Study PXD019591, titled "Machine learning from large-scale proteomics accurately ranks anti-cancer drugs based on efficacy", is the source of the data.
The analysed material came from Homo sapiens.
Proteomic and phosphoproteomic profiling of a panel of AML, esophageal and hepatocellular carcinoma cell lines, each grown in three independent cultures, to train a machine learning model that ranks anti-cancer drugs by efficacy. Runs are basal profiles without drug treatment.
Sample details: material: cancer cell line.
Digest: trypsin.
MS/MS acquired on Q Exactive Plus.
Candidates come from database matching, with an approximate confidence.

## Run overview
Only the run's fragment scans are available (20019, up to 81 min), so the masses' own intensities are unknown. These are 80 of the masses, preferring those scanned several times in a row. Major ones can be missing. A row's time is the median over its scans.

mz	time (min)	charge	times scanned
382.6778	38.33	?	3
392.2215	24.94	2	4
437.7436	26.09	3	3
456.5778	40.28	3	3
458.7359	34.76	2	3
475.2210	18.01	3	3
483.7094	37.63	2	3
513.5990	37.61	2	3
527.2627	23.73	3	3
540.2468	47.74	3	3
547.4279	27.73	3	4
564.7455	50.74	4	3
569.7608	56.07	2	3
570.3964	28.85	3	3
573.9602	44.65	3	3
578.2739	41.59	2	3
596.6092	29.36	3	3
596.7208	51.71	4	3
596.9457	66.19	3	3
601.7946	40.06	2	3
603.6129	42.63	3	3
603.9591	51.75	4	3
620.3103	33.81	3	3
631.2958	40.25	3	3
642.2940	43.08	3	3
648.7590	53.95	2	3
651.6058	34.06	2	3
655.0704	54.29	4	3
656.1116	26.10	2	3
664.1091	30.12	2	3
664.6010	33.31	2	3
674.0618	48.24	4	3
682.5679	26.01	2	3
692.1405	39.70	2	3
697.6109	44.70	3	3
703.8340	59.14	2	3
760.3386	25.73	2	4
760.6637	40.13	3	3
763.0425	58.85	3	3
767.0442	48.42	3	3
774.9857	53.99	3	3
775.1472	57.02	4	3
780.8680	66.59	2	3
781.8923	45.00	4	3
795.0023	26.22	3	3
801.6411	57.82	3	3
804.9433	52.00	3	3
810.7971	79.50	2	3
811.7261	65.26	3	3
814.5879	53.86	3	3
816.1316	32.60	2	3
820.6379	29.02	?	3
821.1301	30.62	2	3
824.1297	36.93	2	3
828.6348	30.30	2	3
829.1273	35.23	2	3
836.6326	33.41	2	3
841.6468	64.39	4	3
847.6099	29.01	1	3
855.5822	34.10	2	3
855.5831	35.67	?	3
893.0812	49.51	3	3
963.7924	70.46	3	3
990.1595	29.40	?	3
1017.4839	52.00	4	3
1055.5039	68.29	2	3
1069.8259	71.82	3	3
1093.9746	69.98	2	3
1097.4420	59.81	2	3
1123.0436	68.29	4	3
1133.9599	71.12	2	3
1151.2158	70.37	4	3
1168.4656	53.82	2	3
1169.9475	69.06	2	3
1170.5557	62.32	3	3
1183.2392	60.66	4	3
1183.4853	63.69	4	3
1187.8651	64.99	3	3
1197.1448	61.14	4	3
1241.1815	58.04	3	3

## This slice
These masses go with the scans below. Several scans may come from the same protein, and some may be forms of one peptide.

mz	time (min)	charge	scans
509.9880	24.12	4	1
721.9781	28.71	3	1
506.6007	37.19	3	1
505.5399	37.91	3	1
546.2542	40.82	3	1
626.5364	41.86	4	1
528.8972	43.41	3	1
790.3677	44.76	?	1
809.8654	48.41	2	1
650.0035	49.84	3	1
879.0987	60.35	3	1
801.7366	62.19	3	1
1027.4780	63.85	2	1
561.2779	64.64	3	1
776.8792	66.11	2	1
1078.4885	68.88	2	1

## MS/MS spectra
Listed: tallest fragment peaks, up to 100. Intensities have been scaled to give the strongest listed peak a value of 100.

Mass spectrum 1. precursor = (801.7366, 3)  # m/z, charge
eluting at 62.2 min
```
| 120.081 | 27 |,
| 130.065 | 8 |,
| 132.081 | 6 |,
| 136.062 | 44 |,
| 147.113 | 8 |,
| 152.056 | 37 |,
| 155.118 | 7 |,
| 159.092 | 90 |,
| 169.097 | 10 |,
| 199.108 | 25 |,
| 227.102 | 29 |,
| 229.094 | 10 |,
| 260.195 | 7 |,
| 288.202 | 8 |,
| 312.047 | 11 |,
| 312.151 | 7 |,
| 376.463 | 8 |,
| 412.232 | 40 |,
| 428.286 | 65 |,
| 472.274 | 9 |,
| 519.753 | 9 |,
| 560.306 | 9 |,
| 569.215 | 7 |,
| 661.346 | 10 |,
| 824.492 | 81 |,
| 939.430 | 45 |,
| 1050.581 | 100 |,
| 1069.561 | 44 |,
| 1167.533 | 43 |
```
Rank 1: RSS[Phospho]VSTIQVEWPEPDLAPAIK, tentative; alternatively RS[Phospho]SVSTIQVEWPEPDLAPAIK, doubtful; alternatively RSSVS[Phospho]TIQVEWPEPDLAPAIK, doubtful
Positional isomers that this scan does not fully resolve.
Interpreted peaks for the first candidate: 147.113 [y1], 260.195 [y2], 428.286 [y4], 824.492 [y8], 1050.581 [y10], 939.430 [b8], 519.753 [b9^2+], 1167.533 [b10], 412.232 [b4-H3PO4], 1069.561 [b10-H3PO4], 169.097 [internal-AP], 199.108 [internal-PE-CO], 227.102 [internal-PE], 159.092 [imm. W]

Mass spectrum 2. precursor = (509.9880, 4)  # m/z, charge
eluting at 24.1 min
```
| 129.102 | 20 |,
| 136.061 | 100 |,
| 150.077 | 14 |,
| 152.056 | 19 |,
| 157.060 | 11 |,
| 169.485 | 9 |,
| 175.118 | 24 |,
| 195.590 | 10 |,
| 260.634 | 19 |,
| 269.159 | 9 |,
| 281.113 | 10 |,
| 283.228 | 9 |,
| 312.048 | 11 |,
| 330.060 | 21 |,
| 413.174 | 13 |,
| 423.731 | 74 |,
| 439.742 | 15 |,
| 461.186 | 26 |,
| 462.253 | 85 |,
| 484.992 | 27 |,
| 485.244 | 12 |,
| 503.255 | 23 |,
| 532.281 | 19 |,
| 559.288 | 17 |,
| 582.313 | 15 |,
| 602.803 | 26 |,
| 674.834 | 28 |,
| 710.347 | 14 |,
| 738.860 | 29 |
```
Rank 1: KS[Phospho]QHGAGSSVGDASRPPYR, fairly confident
Interpreted peaks: 175.118 [y1], 532.281 [y4], 423.731 [y7^2+], 559.288 [y10^2+], 602.803 [y11^2+], 674.834 [y13^2+], 710.347 [y14^2+], 738.860 [y15^2+], 281.113 [b4^2+], 260.634 [b5-H3PO4^2+]

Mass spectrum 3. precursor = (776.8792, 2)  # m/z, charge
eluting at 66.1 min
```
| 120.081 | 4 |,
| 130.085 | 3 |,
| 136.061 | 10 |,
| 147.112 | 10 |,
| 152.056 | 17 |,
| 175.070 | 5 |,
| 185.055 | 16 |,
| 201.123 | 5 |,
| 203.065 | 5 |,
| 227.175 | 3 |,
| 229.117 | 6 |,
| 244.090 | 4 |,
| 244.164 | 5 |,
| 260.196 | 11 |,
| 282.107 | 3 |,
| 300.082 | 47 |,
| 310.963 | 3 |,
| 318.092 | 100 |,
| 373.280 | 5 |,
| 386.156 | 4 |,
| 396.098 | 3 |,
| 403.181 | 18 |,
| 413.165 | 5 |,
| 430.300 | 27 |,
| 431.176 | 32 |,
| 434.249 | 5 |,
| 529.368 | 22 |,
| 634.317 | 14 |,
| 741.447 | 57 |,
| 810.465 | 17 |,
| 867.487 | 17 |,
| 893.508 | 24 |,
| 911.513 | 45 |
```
Rank 1: N[Deamidated]S[Phospho]DLLTSPDVGLLK, tentative; alternatively NSDLLTS[Phospho]PDVGLLK as its M+1 isotope, doubtful
Interpreted peaks for the first candidate: 147.112 [y1], 260.196 [y2], 373.280 [y3], 430.300 [y4], 529.368 [y5], 741.447 [y7], 130.085 [y1-NH3], 810.465 [y8-H2O], 911.513 [y9-H2O], 185.055 [b2-H3PO4], 300.082 [b3-H3PO4], 413.165 [b4-H3PO4], 201.123 [internal-DL-CO], 227.175 [internal-LL], 229.117 [internal-DL]

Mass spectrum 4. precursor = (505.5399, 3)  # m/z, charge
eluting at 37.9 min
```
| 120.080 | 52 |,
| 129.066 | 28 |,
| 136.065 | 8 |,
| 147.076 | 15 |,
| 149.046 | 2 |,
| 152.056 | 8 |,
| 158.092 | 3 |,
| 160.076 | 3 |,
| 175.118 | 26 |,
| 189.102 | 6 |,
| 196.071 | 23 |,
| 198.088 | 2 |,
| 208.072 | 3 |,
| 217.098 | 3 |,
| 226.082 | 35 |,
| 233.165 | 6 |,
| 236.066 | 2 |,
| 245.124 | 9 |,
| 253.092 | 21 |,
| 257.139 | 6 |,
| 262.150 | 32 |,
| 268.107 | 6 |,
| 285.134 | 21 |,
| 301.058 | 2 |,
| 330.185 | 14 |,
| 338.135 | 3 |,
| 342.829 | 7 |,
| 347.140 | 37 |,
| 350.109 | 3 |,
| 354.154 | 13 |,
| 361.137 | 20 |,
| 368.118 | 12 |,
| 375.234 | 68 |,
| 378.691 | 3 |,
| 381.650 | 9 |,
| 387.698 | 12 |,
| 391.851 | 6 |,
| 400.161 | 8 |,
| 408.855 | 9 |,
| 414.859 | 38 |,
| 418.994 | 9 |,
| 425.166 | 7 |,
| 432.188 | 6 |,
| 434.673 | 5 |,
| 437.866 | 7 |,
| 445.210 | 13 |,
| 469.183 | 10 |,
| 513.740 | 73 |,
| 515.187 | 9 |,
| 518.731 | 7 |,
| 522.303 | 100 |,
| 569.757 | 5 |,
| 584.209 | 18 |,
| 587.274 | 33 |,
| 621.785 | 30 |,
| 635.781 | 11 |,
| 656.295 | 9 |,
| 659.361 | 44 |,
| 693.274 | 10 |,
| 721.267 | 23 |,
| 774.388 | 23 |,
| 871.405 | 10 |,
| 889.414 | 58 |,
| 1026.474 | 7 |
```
Rank 1: SSS[Phospho]FHDDHFLSR, fairly confident
Interpreted peaks: 175.118 [y1], 262.150 [y2], 375.234 [y3], 522.303 [y4], 659.361 [y5], 330.185 [y5^2+], 774.388 [y6], 387.698 [y6^2+], 889.414 [y7], 445.210 [y7^2+], 1026.474 [y8], 513.740 [y8^2+], 587.274 [y9^2+], 391.851 [y9^3+], 158.092 [y1-NH3], 245.124 [y2-NH3], 378.691 [y6-H2O^2+], 871.405 [y7-H2O], 621.785 [y10-H3PO4^2+], 147.076 [a2], 253.092 [internal-HD], 257.139 [internal-FH-CO], 285.134 [internal-FH], 368.118 [internal-HDD], 400.161 [internal-FHD], 515.187 [internal-FHDD], 120.080 [imm. F]

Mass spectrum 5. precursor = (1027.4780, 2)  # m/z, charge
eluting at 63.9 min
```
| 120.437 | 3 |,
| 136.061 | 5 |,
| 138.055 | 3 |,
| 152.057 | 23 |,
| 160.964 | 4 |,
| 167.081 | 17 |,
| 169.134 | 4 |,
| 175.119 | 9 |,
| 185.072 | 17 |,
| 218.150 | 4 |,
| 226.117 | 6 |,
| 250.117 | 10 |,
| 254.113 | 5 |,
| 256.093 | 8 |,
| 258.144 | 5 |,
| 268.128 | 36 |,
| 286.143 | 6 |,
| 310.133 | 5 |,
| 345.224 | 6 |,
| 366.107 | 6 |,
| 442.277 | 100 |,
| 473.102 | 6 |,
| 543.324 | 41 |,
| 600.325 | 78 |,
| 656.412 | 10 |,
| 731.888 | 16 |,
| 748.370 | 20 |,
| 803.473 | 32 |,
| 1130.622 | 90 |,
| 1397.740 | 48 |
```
Rank 1: DSAPSTPTS[Phospho]PTEFLTPGLR, fairly confident; alternatively DSAPSTPT[Phospho]SPTEFLTPGLR, doubtful
Positional isomers that this scan does not fully resolve.
Interpreted peaks for the first candidate: 175.119 [y1], 345.224 [y3], 442.277 [y4], 543.324 [y5], 656.412 [y6], 803.473 [y7], 1130.622 [y10], 748.370 [y13^2+], 600.325 [y11-H3PO4^2+], 1397.740 [y13-H3PO4], 256.093 [b3-H2O], 366.107 [internal-PTS[Phospho]]

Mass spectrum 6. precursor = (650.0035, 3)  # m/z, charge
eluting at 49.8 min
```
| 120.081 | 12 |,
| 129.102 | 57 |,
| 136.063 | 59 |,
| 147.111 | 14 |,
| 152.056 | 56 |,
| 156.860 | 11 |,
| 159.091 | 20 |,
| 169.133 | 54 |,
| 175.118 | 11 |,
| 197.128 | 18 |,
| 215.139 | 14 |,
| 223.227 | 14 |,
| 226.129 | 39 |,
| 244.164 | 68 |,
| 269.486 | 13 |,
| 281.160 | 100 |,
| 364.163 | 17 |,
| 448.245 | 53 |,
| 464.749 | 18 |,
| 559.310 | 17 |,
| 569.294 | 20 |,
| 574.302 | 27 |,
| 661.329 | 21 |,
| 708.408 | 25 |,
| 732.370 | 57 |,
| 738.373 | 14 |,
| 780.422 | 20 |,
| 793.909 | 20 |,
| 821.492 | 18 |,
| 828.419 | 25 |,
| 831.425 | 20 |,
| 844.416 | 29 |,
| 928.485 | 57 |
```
Rank 1: KGLAS[Phospho]PTAITPVASPIC[Carbamidomethyl]GK, fairly confident; alternatively KGLASPT[Phospho]AITPVASPIC[Carbamidomethyl]GK, doubtful
Positional isomers that this scan does not fully resolve.
Interpreted peaks for the first candidate: 147.111 [y1], 364.163 [y3], 574.302 [y5], 661.329 [y6], 732.370 [y7], 831.425 [y8], 928.485 [y9], 464.749 [y9^2+], 129.102 [y1-H2O], 708.408 [b8-H3PO4], 821.492 [b9-H3PO4]

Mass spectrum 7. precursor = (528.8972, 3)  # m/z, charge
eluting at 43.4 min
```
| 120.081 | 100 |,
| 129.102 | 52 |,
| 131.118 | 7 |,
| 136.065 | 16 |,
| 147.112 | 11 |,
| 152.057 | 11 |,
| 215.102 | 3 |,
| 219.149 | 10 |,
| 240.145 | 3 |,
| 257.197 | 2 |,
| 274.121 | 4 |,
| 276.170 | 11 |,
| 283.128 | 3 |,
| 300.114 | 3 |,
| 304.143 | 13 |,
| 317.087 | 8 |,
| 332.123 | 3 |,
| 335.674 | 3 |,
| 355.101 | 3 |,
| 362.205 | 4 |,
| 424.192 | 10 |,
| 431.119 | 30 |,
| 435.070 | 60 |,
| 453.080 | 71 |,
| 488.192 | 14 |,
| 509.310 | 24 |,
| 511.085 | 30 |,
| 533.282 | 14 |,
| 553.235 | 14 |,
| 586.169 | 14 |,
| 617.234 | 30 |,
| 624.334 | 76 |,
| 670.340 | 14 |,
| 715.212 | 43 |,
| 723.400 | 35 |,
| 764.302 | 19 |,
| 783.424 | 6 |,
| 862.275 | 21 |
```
Rank 1: RM[Oxidation]S[Phospho]DEFVDSFKK, confident
Interpreted peaks: 147.112 [y1], 509.310 [y4], 624.334 [y5], 723.400 [y6], 362.205 [y6^2+], 304.143 [b2], 586.169 [b4], 715.212 [b5], 862.275 [b6], 129.102 [y1-H2O], 257.197 [y2-H2O], 240.145 [b2-CH4SO], 488.192 [b4-H3PO4], 617.234 [b5-H3PO4], 764.302 [b6-H3PO4], 215.102 [internal-VD], 276.170 [internal-FK], 120.081 [imm. F]

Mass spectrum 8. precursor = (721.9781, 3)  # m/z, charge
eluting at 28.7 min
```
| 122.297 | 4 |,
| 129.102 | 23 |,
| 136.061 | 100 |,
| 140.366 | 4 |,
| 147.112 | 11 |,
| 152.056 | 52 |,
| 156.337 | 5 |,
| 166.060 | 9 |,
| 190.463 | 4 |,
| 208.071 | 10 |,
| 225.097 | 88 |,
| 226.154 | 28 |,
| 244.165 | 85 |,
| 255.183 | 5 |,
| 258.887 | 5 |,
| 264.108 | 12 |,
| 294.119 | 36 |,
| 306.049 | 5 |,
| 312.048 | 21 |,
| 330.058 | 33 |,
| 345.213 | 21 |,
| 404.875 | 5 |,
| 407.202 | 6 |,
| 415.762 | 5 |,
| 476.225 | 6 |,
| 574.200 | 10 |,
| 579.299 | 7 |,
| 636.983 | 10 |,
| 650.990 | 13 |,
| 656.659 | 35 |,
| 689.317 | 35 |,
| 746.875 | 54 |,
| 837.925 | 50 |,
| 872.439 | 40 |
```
Rank 1: SHS[Phospho]LS[Phospho]PTHREDGQNITPK, fairly confident; alternatively S[Phospho]HSLS[Phospho]PTHREDGQNITPK, doubtful
Positional isomers that this scan does not fully resolve.
Interpreted peaks for the first candidate: 147.112 [y1], 244.165 [y2], 345.213 [y3], 872.439 [y8], 579.299 [y10^2+], 746.875 [y13^2+], 225.097 [b2], 129.102 [y1-H2O], 226.154 [y2-H2O], 837.925 [y15-H3PO4^2+], 294.119 [b3-H3PO4], 407.202 [b4-H3PO4], 574.200 [b5-H3PO4], 689.317 [p-H3PO4^3+]

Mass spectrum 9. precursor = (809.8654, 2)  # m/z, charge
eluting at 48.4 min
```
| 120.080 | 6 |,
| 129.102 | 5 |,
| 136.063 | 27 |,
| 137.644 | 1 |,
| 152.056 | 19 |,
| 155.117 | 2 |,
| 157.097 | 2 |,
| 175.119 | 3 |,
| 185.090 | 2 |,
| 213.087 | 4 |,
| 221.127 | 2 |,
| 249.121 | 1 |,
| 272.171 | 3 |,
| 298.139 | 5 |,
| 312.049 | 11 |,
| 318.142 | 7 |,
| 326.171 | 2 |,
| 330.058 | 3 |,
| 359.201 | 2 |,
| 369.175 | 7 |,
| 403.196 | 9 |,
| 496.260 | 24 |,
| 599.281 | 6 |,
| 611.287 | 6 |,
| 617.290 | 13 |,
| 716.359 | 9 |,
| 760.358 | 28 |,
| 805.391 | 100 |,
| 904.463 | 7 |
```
Rank 1: TFS[Phospho]LDAVPPDHSPR, fairly confident; alternatively T[Phospho]FSLDAVPPDHSPR, doubtful
Positional isomers that this scan does not fully resolve.
Interpreted peaks for the first candidate: 175.119 [y1], 272.171 [y2], 359.201 [y3], 496.260 [y4], 611.287 [y5], 805.391 [y7], 403.196 [y7^2+], 904.463 [y8], 249.121 [b2], 318.142 [b3-H3PO4], 617.290 [b6-H3PO4], 716.359 [b7-H3PO4], 221.127 [a2], 157.097 [internal-SP-CO], 185.090 [internal-SP], 213.087 [internal-PD], 120.080 [imm. F]

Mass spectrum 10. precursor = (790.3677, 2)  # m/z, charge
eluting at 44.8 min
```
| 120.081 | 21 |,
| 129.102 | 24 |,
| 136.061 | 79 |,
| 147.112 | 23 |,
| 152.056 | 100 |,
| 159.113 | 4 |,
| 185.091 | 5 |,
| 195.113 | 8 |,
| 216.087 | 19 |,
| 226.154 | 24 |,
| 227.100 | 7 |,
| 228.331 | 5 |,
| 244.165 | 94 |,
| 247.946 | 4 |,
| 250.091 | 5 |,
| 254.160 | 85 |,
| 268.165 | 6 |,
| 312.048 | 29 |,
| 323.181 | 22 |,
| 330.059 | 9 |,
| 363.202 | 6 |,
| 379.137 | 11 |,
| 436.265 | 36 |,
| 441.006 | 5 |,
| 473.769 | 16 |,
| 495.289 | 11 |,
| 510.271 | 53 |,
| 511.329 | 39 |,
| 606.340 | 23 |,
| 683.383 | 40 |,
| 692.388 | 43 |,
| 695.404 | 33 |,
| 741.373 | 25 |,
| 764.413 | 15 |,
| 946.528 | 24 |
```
Rank 1: RPS[Phospho]LPSS[Phospho]PSPGLPK, leaning; alternatively RPS[Phospho]LPS[Phospho]SPSPGLPK, doubtful
Positional isomers that this scan does not fully resolve.
Interpreted peaks for the first candidate: 147.112 [y1], 244.165 [y2], 511.329 [y5], 695.404 [y7], 254.160 [b2], 129.102 [y1-H2O], 226.154 [y2-H2O], 323.181 [b3-H3PO4], 436.265 [b4-H3PO4], 741.373 [p-H3PO4^2+], 268.165 [internal-PGL]

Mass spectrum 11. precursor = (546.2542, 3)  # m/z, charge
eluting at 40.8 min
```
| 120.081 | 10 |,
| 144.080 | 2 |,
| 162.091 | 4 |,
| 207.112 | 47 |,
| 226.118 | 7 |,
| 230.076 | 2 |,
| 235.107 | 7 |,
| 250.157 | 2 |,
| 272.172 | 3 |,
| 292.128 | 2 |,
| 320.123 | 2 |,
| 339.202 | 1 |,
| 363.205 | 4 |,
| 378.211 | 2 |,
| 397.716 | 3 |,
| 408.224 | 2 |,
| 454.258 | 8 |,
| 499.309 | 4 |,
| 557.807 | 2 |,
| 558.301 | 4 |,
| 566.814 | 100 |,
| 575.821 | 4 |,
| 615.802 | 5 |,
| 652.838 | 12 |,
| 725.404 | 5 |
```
Rank 1: SFGDPQLS[Phospho]PEARPR, confident
Interpreted peaks: 272.172 [y2], 499.309 [y4], 250.157 [y4^2+], 725.404 [y6], 363.205 [y6^2+], 615.802 [y10^2+], 235.107 [b2], 292.128 [b3], 397.716 [y7-H3PO4^2+], 454.258 [y8-H3PO4^2+], 566.814 [y10-H3PO4^2+], 652.838 [y12-H3PO4^2+], 207.112 [a2], 226.118 [internal-PQ], 320.123 [internal-FGD], 339.202 [internal-PQL], 120.081 [imm. F]

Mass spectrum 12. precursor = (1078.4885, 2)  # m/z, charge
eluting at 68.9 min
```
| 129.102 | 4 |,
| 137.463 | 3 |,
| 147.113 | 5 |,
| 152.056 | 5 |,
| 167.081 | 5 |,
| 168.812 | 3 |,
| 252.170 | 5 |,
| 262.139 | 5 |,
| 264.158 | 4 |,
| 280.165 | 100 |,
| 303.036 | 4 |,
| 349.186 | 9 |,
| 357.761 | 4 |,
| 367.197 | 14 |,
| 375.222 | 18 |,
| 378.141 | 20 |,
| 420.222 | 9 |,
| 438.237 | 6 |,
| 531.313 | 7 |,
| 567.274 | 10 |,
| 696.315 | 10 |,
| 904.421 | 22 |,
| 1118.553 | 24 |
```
Rank 1: S[Phospho]PLSAEELMTIEDEGVLDK, confident
Interpreted peaks: 147.113 [y1], 262.139 [y2], 375.222 [y3], 531.313 [y5], 904.421 [y8], 1118.553 [y10], 378.141 [b3], 129.102 [y1-H2O], 167.081 [b2-H3PO4], 280.165 [b3-H3PO4], 367.197 [b4-H3PO4], 438.237 [b5-H3PO4], 567.274 [b6-H3PO4], 696.315 [b7-H3PO4]

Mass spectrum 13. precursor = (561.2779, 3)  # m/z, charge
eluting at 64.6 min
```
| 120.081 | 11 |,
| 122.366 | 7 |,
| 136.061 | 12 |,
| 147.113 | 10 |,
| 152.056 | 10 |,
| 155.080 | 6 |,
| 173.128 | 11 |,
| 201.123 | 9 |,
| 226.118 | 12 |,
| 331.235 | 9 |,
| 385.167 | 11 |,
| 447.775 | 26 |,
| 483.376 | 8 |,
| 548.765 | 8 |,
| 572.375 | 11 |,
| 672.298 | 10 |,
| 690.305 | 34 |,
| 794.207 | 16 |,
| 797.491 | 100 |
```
Rank 1: SLS[Phospho]DFTGPPQLQALK, leaning; alternatively SLSDFT[Phospho]GPPQLQALK, doubtful; alternatively S[Phospho]LSDFTGPPQLQALK, doubtful
Positional isomers that this scan does not fully resolve.
Interpreted peaks for the first candidate: 147.113 [y1], 331.235 [y3], 572.375 [y5], 797.491 [y7], 447.775 [y8^2+], 201.123 [b2], 385.167 [b4-H3PO4], 690.305 [b7-H3PO4], 173.128 [a2], 155.080 [internal-GP], 226.118 [internal-PQ], 120.081 [imm. F]

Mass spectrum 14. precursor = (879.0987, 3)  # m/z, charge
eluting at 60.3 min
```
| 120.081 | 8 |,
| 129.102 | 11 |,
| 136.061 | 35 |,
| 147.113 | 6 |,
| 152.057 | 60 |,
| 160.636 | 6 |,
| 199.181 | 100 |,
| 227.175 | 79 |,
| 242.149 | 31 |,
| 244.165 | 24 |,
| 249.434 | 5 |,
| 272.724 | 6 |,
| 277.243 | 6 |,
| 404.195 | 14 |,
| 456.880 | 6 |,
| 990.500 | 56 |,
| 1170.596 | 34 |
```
Rank 1: LIIQS[Phospho]SN[Deamidated]GHITTTPTPTQFLC[Carbamidomethyl]PK, tentative
Interpreted peaks: 147.113 [y1], 244.165 [y2], 404.195 [y3], 990.500 [y8], 227.175 [b2], 129.102 [y1-H2O], 1170.596 [y10-H2O], 199.181 [a2], 242.149 [internal-IQ], 120.081 [imm. F]

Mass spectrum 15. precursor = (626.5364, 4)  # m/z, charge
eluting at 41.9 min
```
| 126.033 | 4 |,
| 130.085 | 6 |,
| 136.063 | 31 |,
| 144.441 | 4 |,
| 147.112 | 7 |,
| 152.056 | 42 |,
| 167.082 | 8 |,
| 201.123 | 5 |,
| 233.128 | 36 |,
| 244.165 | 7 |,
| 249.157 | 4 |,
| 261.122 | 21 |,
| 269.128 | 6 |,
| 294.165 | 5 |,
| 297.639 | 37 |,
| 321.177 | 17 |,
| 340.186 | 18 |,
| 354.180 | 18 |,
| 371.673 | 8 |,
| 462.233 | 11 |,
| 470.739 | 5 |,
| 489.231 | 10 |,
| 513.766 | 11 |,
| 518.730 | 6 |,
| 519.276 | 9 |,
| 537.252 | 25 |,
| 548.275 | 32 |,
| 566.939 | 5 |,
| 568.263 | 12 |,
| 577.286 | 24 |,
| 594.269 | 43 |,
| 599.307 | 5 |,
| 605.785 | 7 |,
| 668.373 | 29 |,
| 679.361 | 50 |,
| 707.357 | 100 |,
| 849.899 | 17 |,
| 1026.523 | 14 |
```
Rank 1: RHQDGLPYIDDS[Phospho]PSSSPHLSSK, fairly confident
Interpreted peaks: 147.112 [y1], 321.177 [y3], 668.373 [y6], 1026.523 [y10], 513.766 [y10^2+], 294.165 [b2], 537.252 [b4], 269.128 [b4^2+], 594.269 [b5], 297.639 [b5^2+], 707.357 [b6], 354.180 [b6^2+], 130.085 [y1-NH3], 548.275 [y11-H3PO4^2+], 605.785 [y12-H3PO4^2+], 849.899 [y16-H3PO4^2+], 679.361 [a6], 201.123 [internal-LS], 233.128 [internal-PY-CO], 261.122 [internal-PY], 489.231 [internal-PYID]

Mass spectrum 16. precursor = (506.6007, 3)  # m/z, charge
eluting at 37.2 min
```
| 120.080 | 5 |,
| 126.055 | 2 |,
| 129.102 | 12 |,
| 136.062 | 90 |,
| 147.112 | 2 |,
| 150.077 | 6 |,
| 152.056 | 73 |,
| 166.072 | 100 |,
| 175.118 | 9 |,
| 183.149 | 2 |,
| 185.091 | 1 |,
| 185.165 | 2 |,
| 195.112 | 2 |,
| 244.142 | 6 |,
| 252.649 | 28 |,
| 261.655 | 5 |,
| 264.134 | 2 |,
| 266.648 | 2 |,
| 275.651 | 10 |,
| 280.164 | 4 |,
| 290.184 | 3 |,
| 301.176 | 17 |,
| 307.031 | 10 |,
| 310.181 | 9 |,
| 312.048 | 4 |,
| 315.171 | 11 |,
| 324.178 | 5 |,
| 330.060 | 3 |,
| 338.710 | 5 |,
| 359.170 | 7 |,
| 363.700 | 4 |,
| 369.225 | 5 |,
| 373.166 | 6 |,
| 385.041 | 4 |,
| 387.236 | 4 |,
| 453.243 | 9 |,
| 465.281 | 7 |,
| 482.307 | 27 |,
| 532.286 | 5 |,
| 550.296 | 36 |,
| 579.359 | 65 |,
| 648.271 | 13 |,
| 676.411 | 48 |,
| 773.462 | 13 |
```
Rank 1: KAPS[Phospho]SPPPPPPPLR, tentative; alternatively KAPSS[Phospho]PPPPPPPLR, tentative
Positional isomers that this scan does not fully resolve.
Interpreted peaks for the first candidate: 175.118 [y1], 482.307 [y4], 579.359 [y5], 290.184 [y5^2+], 676.411 [y6], 338.710 [y6^2+], 773.462 [y7], 387.236 [y7^2+], 648.271 [b6], 373.166 [b7^2+], 465.281 [y4-NH3], 280.164 [b3-NH3], 453.243 [b5-H3PO4], 550.296 [b6-H3PO4], 275.651 [b6-H3PO4^2+], 324.178 [b7-H3PO4^2+]

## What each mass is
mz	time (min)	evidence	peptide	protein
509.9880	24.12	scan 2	KS[Phospho]QHGAGSSVGDASRPPYR	BCR
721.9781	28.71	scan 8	SHS[Phospho]LS[Phospho]PTHREDGQNITPK (site uncertain)	CEP112
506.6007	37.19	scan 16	KAPS[Phospho]SPPPPPPPLR (site uncertain)	SHROOM2
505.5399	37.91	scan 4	SSS[Phospho]FHDDHFLSR	CEP112
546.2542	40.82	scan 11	SFGDPQLS[Phospho]PEARPR	a variant or close relative of SVIL
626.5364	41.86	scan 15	RHQDGLPYIDDS[Phospho]PSSSPHLSSK	BCR
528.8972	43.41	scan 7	RM[Oxidation]S[Phospho]DEFVDSFKK	BAD
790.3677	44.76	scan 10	RPS[Phospho]LPSS[Phospho]PSPGLPK (site uncertain)	TGFB1I1
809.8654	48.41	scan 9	TFS[Phospho]LDAVPPDHSPR (site uncertain)	RTKN
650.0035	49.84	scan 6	KGLAS[Phospho]PTAITPVASPIC[Carbamidomethyl]GK (site uncertain)	SVIL
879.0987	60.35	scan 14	LIIQS[Phospho]SN[Deamidated]GHITTTPTPTQFLC[Carbamidomethyl]PK (uncertain)	JUN, if the peptide is right
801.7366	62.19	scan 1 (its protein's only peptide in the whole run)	RSS[Phospho]VSTIQVEWPEPDLAPAIK (site uncertain)	CLDN23 (rests on one peptide)
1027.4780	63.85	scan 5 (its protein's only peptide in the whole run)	DSAPSTPTS[Phospho]PTEFLTPGLR (site uncertain)	SACS (rests on one peptide)
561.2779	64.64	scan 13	SLS[Phospho]DFTGPPQLQALK (site uncertain)	SVIL
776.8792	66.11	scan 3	N[Deamidated]S[Phospho]DLLTSPDVGLLK (uncertain)	JUN, if the peptide is right
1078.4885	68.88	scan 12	S[Phospho]PLSAEELMTIEDEGVLDK	SMTN

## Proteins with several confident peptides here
- Scans 2 and 15: 2 peptides of Breakpoint cluster region protein (BCR, P11274). These scans cover residues 214-232 and 448-469 of its 1271 residues.
- Scans 4 and 8: 2 peptides of Centrosomal protein of 112 kDa (CEP112, Q8N8E3). These scans cover residues 169-186 and 240-251 of its 955 residues.
- Scans 6, 11 and 13: 3 peptides of Supervillin (SVIL, O95425) or of its close relatives.